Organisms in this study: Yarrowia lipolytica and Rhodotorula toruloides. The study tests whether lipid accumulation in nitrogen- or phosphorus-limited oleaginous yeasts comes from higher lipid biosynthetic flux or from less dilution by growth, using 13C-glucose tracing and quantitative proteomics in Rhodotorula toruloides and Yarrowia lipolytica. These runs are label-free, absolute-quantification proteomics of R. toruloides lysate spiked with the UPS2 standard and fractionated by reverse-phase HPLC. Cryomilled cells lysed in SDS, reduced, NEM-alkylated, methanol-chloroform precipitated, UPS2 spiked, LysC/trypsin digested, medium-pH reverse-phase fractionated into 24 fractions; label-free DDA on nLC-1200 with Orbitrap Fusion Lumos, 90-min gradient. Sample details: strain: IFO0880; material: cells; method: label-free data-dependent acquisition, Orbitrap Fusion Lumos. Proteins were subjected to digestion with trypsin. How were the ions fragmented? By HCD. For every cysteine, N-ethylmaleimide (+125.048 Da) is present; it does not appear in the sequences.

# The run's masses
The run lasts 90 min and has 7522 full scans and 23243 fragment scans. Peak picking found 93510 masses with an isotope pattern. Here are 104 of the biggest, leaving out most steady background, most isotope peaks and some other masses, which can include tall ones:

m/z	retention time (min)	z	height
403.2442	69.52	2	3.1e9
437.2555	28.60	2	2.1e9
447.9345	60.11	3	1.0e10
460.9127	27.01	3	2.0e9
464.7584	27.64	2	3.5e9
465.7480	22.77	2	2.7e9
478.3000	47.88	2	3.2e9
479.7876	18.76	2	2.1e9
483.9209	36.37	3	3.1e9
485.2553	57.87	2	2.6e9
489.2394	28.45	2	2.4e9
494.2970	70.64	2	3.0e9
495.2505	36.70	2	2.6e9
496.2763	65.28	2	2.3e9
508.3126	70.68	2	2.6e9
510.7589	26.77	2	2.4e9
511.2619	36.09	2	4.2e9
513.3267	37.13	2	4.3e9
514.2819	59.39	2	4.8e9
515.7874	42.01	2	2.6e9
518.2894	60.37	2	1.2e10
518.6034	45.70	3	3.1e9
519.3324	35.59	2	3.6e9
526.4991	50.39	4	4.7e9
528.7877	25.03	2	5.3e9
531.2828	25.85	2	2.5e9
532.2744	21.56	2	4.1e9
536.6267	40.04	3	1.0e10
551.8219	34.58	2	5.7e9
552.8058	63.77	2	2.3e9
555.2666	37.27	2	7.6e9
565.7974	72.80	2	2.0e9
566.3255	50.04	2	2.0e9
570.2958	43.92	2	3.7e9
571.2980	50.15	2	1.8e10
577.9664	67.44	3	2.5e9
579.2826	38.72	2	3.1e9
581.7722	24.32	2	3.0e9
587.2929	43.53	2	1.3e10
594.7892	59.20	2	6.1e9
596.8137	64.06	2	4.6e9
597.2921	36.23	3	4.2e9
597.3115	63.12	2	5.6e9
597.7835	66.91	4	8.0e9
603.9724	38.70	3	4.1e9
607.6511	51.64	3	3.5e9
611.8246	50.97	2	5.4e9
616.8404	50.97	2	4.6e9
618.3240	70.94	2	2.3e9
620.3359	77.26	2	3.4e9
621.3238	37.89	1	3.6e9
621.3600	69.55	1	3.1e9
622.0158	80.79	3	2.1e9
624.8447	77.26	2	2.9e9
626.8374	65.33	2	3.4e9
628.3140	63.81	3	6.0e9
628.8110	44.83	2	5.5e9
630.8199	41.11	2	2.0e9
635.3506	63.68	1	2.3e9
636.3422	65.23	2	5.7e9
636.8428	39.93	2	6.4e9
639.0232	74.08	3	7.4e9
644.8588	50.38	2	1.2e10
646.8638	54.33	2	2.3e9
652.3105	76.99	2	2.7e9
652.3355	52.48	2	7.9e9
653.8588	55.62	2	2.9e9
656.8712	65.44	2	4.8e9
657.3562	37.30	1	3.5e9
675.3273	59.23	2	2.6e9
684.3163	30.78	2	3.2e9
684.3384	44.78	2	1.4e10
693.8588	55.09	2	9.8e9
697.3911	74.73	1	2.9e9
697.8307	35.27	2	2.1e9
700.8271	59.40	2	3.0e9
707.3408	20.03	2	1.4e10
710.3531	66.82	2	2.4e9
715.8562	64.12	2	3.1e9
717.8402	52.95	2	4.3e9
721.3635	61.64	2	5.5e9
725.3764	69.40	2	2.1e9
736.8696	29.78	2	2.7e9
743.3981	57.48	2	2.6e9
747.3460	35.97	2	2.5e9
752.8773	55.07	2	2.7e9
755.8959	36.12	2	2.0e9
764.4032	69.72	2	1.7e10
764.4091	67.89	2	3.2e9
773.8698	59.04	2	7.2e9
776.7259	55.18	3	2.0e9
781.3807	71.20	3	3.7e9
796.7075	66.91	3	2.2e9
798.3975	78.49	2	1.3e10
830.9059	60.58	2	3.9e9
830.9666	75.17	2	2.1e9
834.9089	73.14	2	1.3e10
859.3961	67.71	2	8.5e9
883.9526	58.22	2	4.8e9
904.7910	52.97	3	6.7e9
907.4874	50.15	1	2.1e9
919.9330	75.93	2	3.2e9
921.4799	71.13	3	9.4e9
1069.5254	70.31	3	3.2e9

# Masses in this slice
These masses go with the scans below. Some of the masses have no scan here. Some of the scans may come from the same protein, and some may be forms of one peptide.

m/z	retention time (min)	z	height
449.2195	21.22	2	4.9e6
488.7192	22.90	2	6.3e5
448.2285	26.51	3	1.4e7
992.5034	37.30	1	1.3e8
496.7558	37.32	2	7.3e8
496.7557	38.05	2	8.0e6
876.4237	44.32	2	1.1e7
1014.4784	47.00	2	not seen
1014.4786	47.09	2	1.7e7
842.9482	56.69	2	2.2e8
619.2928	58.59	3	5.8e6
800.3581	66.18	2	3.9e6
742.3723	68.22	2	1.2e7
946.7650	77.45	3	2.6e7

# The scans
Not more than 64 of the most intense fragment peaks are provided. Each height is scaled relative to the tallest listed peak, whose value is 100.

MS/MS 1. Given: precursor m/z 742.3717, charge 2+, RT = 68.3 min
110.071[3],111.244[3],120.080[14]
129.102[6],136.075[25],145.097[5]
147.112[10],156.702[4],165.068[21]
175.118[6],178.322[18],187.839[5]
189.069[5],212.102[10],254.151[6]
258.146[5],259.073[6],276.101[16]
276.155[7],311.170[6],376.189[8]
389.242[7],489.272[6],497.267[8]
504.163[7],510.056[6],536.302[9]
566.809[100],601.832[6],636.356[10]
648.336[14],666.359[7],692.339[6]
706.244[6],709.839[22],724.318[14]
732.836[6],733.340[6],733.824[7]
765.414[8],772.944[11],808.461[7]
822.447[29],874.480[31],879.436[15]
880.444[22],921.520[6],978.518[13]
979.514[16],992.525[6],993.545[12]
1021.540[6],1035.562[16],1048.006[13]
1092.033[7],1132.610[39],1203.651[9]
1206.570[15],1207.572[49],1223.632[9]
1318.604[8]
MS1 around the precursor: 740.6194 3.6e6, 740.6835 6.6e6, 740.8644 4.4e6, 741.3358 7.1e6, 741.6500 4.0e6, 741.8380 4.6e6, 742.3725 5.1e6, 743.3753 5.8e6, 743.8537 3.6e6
What it could be:
#1 MGYPGGVSVFSINR | firm, 99%
From: Eukaryotic translation initiation factor 3 subunit I (FGENESH: predicted gene_14.185, A0A0K3CMA7)
Peak annotations: imm(F) (120.080), imm(Y) (136.075), y1+ (175.118), b2+ (189.069), int PGG (212.102), int PGGV (311.170), y4+ (489.272), y11++ (566.809), y5+ (636.356), y12++ (648.336), y7+ (822.447), y8+ (921.520), y9+ (978.518), y10+ (1035.562), y11+ (1132.610)

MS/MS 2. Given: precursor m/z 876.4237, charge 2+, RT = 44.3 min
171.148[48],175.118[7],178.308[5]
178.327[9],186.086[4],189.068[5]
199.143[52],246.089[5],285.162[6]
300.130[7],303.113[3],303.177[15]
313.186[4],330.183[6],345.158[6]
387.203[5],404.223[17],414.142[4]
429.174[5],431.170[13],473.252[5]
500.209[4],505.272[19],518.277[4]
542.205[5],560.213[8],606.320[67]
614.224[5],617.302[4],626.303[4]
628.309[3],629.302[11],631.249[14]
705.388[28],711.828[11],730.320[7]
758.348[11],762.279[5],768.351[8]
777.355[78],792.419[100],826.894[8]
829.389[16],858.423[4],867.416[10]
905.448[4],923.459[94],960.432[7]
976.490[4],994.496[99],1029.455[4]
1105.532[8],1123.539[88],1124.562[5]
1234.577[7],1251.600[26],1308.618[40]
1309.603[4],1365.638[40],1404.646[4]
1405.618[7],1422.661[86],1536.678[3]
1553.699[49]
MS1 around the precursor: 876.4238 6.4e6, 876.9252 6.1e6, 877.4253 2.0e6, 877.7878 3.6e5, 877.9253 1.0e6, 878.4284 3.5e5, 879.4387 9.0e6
What it could be:
#1 VVMGGGQEAMSVTTTGAR | firm, 99%
From: Eukaryotic translation initiation factor 3 subunit I (FGENESH: predicted gene_14.185, A0A0K3CMA7)
Peak annotations: a2+ (171.148), y1+ (175.118), int GQ (186.086), int MG (189.068), b2+ (199.143), int MGG (246.089), int GGGQ (300.130), int MGGG (303.113), y3+ (303.177), b3+ (330.183), int VMGG (345.158), b4+ (387.203), y4+ (404.223), y5+ (505.272), y6+ (606.320), y12-H2O++ (617.302), y12++ (626.303), b7+ (629.302), y7+ (705.388), y15++ (711.828), b8+ (758.348), y16-H2O++ (768.351), y16++ (777.355), y8+ (792.419), y17++ (826.894), b9+ (829.389), parent-H2O++ (867.416), y9-H2O+ (905.448), y9+ (923.459), b10+ (960.432), y10-H2O+ (976.490), y10+ (994.496), b11-H2O+ (1029.455), y11-H2O+ (1105.532), y11+ (1123.539), y12-NH3+ (1234.577), y12+ (1251.600), y13+ (1308.618), y14+ (1365.638), y15-H2O+ (1404.646), y15+ (1422.661), y16-NH3+ (1536.678), y16+ (1553.699)

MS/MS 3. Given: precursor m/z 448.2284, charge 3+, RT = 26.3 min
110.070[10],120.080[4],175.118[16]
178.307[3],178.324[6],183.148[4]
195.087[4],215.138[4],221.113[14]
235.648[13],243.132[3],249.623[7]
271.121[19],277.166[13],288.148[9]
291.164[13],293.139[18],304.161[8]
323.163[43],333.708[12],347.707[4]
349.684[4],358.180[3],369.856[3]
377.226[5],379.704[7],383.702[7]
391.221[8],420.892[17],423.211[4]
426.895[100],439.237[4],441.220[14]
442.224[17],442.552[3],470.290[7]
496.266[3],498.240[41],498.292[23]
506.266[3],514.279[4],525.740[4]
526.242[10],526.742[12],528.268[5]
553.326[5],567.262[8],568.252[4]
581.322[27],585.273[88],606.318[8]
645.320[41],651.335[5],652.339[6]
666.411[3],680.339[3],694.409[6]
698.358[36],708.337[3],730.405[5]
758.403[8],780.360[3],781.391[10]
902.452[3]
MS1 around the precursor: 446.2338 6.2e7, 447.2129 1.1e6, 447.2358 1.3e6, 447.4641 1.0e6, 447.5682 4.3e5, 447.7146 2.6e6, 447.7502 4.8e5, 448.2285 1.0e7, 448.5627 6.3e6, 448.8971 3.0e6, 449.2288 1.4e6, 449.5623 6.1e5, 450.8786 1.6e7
What it could be:
#1 MRPLM[+15.9949]LSGHER | firm, 99%
From: Eukaryotic translation initiation factor 3 subunit I (FGENESH: predicted gene_14.185, A0A0K3CMA7)
Peak annotations: imm(H) (110.070), y1+ (175.118), int GH (195.087), y3++ (221.113), y4++ (249.623), b2-NH3+ (271.121), b2+ (288.148), y5++ (293.139), y2+ (304.161), b5++ (323.163), y6++ (349.684), int PLM[+15.9949] (358.180), b6++ (379.704), y3-H2O+ (423.211), parent-CH4SO+++ (426.895), y3+ (441.220), parent-H2O+++ (442.224), parent-NH3+++ (442.552), y9-CH4SO++ (496.266), y4+ (498.240), int RPLM[+15.9949] (514.279), y9++ (528.268), y5-H2O+ (567.262), y5-NH3+ (568.252), b5-CH4SO+ (581.322), y5+ (585.273), y10++ (606.318), b5+ (645.320), y6-H2O+ (680.339), b6-CH4SO+ (694.409), y6+ (698.358), a6+ (730.405), b6+ (758.403), y7-CH4SO+ (781.391), b8+ (902.452)

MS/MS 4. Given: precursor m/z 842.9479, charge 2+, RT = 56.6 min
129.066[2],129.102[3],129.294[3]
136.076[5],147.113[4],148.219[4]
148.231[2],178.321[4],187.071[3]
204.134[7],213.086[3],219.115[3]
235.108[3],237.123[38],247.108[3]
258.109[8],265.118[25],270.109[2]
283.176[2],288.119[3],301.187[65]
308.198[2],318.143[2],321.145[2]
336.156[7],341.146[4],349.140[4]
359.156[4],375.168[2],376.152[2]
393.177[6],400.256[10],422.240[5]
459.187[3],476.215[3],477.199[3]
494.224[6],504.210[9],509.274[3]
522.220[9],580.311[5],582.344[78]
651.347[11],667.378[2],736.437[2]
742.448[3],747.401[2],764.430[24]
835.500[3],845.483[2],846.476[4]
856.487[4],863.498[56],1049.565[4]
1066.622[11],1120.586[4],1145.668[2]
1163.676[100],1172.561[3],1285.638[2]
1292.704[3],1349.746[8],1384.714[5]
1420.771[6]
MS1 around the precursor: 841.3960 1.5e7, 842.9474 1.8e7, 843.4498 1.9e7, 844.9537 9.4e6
What it could be:
#1 TYAGEPPLNSAAIVPGK | firm, 99%
From: Eukaryotic translation initiation factor 3 subunit I (FGENESH: predicted gene_14.185, A0A0K3CMA7)
Peak annotations: int AG (129.066), y1-H2O+ (129.102), imm(Y) (136.076), y1+ (147.113), int GE (187.071), y2+ (204.134), int YA (235.108), a2+ (237.123), b2-H2O+ (247.108), int AGE (258.109), b2+ (265.118), y3-H2O+ (283.176), y3+ (301.187), int PPL (308.198), b3-H2O+ (318.143), b3+ (336.156), b4-H2O+ (375.168), b4+ (393.177), y4+ (400.256), int PPLN (422.240), a5+ (494.224), b5-H2O+ (504.210), int PPLNS (509.274), b5+ (522.220), int PPLNSA (580.311), y12++ (582.344), y8+ (742.448), y9+ (856.487), y11+ (1066.622), y12-H2O+ (1145.668), y12+ (1163.676), b12+ (1172.561), b13+ (1285.638), y14+ (1349.746), b14+ (1384.714), y15+ (1420.771)

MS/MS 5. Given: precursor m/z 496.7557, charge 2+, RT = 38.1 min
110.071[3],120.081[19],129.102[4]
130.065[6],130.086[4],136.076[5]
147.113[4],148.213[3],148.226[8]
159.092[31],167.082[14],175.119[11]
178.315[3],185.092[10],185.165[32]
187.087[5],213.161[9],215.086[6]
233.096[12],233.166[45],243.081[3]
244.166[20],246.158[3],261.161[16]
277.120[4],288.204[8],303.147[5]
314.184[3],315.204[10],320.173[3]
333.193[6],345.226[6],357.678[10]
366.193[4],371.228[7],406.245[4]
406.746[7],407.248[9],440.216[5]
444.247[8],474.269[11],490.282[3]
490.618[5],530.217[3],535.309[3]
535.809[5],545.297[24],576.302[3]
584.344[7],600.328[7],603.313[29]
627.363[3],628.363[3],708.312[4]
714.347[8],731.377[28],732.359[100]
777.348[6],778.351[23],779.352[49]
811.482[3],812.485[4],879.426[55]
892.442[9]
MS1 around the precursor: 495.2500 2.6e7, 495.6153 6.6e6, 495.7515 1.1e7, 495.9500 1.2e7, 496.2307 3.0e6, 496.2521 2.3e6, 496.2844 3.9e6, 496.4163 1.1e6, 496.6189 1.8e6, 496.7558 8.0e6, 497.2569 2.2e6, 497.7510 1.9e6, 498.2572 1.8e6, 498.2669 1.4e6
What it could be:
#1 IFEEEVAR | firm, 99%
From: Eukaryotic translation initiation factor 3 subunit I (FGENESH: predicted gene_14.185, A0A0K3CMA7)
Peak annotations: imm(F) (120.081), y1+ (175.119), a2+ (233.166), y2+ (246.158), b2+ (261.161), int FE (277.120), y3+ (345.226), y6-H2O++ (357.678), y7++ (440.216), y4+ (474.269), y5+ (603.313), y6-H2O+ (714.347), y6+ (732.359), y7+ (879.426)

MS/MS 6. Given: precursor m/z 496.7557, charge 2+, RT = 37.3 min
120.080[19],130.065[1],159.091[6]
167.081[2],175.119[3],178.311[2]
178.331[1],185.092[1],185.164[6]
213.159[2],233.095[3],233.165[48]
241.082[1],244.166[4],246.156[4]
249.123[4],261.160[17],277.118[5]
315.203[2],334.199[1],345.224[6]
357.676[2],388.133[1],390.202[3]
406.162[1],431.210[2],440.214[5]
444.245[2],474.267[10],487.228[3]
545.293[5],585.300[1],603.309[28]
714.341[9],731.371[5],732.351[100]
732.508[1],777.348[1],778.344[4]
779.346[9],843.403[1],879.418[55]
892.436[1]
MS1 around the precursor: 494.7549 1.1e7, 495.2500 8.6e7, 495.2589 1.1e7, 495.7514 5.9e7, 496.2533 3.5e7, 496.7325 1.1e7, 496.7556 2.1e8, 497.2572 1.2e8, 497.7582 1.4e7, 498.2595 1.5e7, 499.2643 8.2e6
The same precursor as scan 5. The peaks in common include scan 5's y1+, y2+, y3+, y4+, y5+, y6+, y7+ and y7++.
What it could be:
#1 IFEEEVAR | firm, 99%
From: Eukaryotic translation initiation factor 3 subunit I (FGENESH: predicted gene_14.185, A0A0K3CMA7)
Peak annotations: imm(F) (120.080), y1+ (175.119), a2+ (233.165), y2+ (246.156), int FE-CO (249.123), b2+ (261.160), int FE (277.118), y3+ (345.224), y6-H2O++ (357.676), int EEE (388.133), b3+ (390.202), int FEE (406.162), y7-H2O++ (431.210), y7++ (440.214), y4+ (474.267), y5-H2O+ (585.300), y5+ (603.309), y6-H2O+ (714.341), y6+ (732.351), y7+ (879.418)

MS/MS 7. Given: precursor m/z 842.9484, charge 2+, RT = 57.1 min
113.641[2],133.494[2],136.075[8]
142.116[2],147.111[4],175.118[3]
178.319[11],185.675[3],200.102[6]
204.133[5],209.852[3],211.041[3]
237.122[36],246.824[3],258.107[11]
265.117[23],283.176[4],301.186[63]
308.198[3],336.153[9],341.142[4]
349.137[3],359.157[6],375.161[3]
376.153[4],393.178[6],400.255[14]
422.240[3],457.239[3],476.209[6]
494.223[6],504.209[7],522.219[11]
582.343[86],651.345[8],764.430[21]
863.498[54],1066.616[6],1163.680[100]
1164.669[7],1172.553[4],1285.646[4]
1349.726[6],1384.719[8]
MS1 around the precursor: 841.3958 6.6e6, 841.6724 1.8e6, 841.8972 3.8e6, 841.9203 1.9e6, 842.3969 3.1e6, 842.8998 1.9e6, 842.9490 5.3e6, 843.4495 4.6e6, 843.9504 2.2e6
Same precursor as scan 4. The peaks in common include scan 4's y1+, y2+, y3+, y4+, y11+, y12+, y12++ and y14+.
What it could be:
#1 TYAGEPPLNSAAIVPGK | firm, 99%
From: Eukaryotic translation initiation factor 3 subunit I (FGENESH: predicted gene_14.185, A0A0K3CMA7)
Peak annotations: imm(Y) (136.075), y1+ (147.111), y2+ (204.133), a2+ (237.122), int AGE (258.107), b2+ (265.117), y3-H2O+ (283.176), y3+ (301.186), int PPL (308.198), b3+ (336.153), b4-H2O+ (375.161), b4+ (393.178), y4+ (400.255), int PPLN (422.240), a5+ (494.223), b5-H2O+ (504.209), b5+ (522.219), y12++ (582.343), y11+ (1066.616), y12+ (1163.680), b12+ (1172.553), b13+ (1285.646), y14+ (1349.726), b14+ (1384.719)

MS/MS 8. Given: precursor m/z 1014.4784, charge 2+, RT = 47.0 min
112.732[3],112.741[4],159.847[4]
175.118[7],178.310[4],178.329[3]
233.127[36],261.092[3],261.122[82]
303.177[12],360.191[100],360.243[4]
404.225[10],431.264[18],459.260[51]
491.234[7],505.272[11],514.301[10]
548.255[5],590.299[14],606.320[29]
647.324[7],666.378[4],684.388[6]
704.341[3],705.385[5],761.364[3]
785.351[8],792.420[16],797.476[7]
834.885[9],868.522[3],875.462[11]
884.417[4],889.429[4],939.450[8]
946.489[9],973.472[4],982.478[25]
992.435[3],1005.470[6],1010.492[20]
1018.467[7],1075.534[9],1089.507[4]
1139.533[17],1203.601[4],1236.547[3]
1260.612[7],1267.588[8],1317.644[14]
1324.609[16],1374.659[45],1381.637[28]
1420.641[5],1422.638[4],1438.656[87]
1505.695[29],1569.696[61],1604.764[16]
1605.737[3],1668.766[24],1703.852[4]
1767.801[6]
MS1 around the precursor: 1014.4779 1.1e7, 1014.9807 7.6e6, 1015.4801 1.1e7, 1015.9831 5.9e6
Against scan 2, this peptide measures about 276.11 Da heavier. Shared peaks include that scan's y1+, y3+, y4+, y5+, y6+, y7+ and y8+. Moved by the same mass: that scan's b10+ to 1236.547 (b12+ here).
What it could be:
#1 PYVVMGGGQEAM[+15.9949]SVTTTGAR | firm, 99%
From: Eukaryotic translation initiation factor 3 subunit I (FGENESH: predicted gene_14.185, A0A0K3CMA7)
Peak annotations: y1+ (175.118), a2+ (233.127), b2+ (261.122), y3+ (303.177), b3+ (360.191), y4+ (404.225), a4+ (431.264), b4+ (459.260), y5+ (505.272), b5+ (590.299), y6+ (606.320), b6+ (647.324), b7+ (704.341), y7+ (705.385), b8+ (761.364), y16++ (785.351), y8+ (792.420), y17++ (834.885), y9-CH4SO+ (875.462), y18++ (884.417), b9+ (889.429), y9+ (939.450), y10-CH4SO+ (946.489), parent-CH4SO++ (982.478), parent-H2O++ (1005.470), y10+ (1010.492), b10+ (1018.467), y11-CH4SO+ (1075.534), b11+ (1089.507), y11+ (1139.533), y12-CH4SO+ (1203.601), b12+ (1236.547), y13-CH4SO+ (1260.612), y12+ (1267.588), y14-CH4SO+ (1317.644), y13+ (1324.609), y15-CH4SO+ (1374.659), y14+ (1381.637), y15-H2O+ (1420.641), b14+ (1422.638), y15+ (1438.656), y16-CH4SO+ (1505.695), y16+ (1569.696), y17-CH4SO+ (1604.764), y17+ (1668.766)

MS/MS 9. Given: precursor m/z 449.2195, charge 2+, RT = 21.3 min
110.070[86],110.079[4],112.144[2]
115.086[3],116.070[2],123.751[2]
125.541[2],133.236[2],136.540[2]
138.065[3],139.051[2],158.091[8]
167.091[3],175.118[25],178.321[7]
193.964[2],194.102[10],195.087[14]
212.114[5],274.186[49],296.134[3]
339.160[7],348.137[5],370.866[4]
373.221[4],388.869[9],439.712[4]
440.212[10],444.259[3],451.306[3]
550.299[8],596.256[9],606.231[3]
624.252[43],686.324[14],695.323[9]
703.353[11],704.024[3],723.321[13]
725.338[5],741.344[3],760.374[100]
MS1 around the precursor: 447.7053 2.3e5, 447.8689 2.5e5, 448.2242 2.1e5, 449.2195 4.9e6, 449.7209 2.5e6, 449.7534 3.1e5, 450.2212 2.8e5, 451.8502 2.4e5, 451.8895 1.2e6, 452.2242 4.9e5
What it could be:
#1 HGH[+15.9949]FEVR | good, 90%
From: Eukaryotic translation initiation factor 3 subunit I (FGENESH: predicted gene_14.185, A0A0K3CMA7)
Peak annotations: imm(H) (110.070), y1-NH3+ (158.091), a2+ (167.091), y1+ (175.118), b2+ (195.087), y2+ (274.186), b3+ (348.137), parent-H2O++ (440.212), y4+ (550.299), a5+ (596.256), b5-H2O+ (606.231), b5+ (624.252), y5-NH3+ (686.324), a6+ (695.323), y5+ (703.353), b6+ (723.321), y6+ (760.374)

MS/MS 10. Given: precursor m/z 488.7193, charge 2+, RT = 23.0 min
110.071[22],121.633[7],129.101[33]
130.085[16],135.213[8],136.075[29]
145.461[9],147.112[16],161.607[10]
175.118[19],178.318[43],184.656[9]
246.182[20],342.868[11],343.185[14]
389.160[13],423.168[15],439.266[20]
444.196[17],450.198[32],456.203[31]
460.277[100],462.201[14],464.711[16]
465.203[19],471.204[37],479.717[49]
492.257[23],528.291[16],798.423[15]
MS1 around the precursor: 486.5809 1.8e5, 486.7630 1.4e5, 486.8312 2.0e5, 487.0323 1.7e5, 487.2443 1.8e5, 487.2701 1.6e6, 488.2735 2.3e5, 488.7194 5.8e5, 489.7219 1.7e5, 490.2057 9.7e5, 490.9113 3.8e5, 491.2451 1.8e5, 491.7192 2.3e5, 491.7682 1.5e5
What it could be: none found

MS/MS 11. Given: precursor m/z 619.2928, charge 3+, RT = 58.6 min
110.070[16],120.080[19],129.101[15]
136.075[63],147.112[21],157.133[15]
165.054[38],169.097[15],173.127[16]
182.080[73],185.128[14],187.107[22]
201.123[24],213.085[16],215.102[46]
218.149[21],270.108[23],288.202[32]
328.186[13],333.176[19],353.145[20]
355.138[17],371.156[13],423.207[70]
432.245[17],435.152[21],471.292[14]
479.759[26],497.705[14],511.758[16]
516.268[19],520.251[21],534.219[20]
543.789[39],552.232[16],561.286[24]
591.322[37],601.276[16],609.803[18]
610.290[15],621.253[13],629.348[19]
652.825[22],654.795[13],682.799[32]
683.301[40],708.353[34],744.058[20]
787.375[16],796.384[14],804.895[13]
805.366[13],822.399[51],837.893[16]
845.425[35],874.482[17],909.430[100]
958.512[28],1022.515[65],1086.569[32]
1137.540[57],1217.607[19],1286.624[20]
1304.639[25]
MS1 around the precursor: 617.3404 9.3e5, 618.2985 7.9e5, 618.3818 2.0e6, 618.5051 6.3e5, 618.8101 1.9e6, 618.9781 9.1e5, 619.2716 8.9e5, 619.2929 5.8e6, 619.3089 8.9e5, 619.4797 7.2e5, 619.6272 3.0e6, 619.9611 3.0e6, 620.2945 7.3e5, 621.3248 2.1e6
What it could be:
#1 AHHGIITDLQMSPDGTY | firm, 99%
From: Eukaryotic translation initiation factor 3 subunit I (FGENESH: predicted gene_14.185, A0A0K3CMA7)
Peak annotations: imm(H) (110.070), imm(Y) (136.075), y1+ (182.080), int PDG (270.108), int PDGT (371.156), b9++ (479.759), b5+ (516.268), y5-H2O+ (534.219), b10++ (543.789), y5+ (552.232), y6-H2O+ (621.253), b6+ (629.348), b12++ (652.825), b15++ (787.375), b16++ (837.893), b8+ (845.425), b9+ (958.512), b10+ (1086.569), b11+ (1217.607), b12-H2O+ (1286.624), b12+ (1304.639)

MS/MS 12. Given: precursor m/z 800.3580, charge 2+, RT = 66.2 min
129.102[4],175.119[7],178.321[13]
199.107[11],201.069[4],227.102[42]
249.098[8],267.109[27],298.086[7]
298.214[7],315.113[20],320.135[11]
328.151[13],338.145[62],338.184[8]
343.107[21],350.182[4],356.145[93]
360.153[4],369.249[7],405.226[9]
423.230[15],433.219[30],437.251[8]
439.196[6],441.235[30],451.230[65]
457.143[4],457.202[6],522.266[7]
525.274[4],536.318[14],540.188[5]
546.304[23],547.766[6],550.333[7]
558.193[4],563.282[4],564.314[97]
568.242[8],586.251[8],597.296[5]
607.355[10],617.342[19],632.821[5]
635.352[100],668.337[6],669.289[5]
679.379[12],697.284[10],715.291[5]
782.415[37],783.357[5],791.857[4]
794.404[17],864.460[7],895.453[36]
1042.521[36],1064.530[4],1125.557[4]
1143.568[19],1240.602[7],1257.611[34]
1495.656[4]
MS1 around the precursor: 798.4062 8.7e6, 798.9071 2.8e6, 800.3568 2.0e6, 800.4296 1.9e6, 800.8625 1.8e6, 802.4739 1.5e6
What it could be:
#1 NCNTFTDELVYR | firm, 99%
From: PPPDE domain-containing protein (FGENESH: predicted gene_2.463, A0A0K3C980)
Peak annotations: y1+ (175.119), a2+ (315.113), y2+ (338.184), b2+ (343.107), y3+ (437.251), b4-H2O+ (540.188), y4+ (550.333), b4+ (558.193), y9-H2O++ (563.282), y5+ (679.379), y6+ (794.404), y7+ (895.453), y8+ (1042.521), y9-H2O+ (1125.557), y9+ (1143.568), y10+ (1257.611)

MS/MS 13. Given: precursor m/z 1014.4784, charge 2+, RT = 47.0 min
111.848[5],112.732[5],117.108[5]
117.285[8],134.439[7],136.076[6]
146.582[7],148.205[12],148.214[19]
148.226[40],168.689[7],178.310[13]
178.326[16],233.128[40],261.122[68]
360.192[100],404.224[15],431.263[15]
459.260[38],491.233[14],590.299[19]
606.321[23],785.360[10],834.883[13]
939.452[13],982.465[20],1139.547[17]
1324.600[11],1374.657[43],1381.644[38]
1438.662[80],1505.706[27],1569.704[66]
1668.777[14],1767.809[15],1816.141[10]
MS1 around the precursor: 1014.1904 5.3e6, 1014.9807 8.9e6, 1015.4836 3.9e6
The same precursor as scan 8 and at about the same time. The peaks in common include scan 8's y11+, y13+, y14+, y15+, y16+, y16++, y17+ and y17++.
What it could be:
#1 PYVVMGGGQEAM[+15.9949]SVTTTGAR | firm, 99%
From: Eukaryotic translation initiation factor 3 subunit I (FGENESH: predicted gene_14.185, A0A0K3CMA7)
Peak annotations: imm(Y) (136.076), a2+ (233.128), b2+ (261.122), b3+ (360.192), y4+ (404.224), a4+ (431.263), b4+ (459.260), b5+ (590.299), y6+ (606.321), y16++ (785.360), y17++ (834.883), y9+ (939.452), y11+ (1139.547), y13+ (1324.600), y15-CH4SO+ (1374.657), y14+ (1381.644), y15+ (1438.662), b15-H2O+ (1505.706), y16+ (1569.704), y17+ (1668.777), y18+ (1767.809)

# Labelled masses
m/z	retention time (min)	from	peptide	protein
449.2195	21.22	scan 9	HGH[+15.9949]FEVR	Eukaryotic translation initiation factor 3 subunit I (A0A0K3CMA7)
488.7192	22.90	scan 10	unknown	-
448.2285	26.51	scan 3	MRPLM[+15.9949]LSGHER	Eukaryotic translation initiation factor 3 subunit I (A0A0K3CMA7)
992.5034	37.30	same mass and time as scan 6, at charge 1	IFEEEVAR	Eukaryotic translation initiation factor 3 subunit I (A0A0K3CMA7)
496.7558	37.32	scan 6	IFEEEVAR	Eukaryotic translation initiation factor 3 subunit I (A0A0K3CMA7)
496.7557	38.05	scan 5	IFEEEVAR	Eukaryotic translation initiation factor 3 subunit I (A0A0K3CMA7)
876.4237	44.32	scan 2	VVMGGGQEAMSVTTTGAR	Eukaryotic translation initiation factor 3 subunit I (A0A0K3CMA7)
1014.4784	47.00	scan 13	PYVVMGGGQEAM[+15.9949]SVTTTGAR	Eukaryotic translation initiation factor 3 subunit I (A0A0K3CMA7)
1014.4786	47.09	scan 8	PYVVMGGGQEAM[+15.9949]SVTTTGAR	Eukaryotic translation initiation factor 3 subunit I (A0A0K3CMA7)
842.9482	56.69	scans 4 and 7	TYAGEPPLNSAAIVPGK	Eukaryotic translation initiation factor 3 subunit I (A0A0K3CMA7)
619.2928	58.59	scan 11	AHHGIITDLQMSPDGTY	Eukaryotic translation initiation factor 3 subunit I (A0A0K3CMA7)
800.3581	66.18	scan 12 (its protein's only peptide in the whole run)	NCNTFTDELVYR	PPPDE domain-containing protein (A0A0K3C980) (rests on one peptide)
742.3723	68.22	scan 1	MGYPGGVSVFSINR	Eukaryotic translation initiation factor 3 subunit I (A0A0K3CMA7)
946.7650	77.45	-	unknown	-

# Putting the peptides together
- Scans 1, 2, 3, 4, 5, 6, 7, 8, 9, 11 and 13: 8 peptides of Eukaryotic translation initiation factor 3 subunit I (FGENESH: predicted gene_14.185, A0A0K3CMA7). These scans cover residues 1-11, 116-129, 189-205, 238-281 and 286-293 of its 345 residues.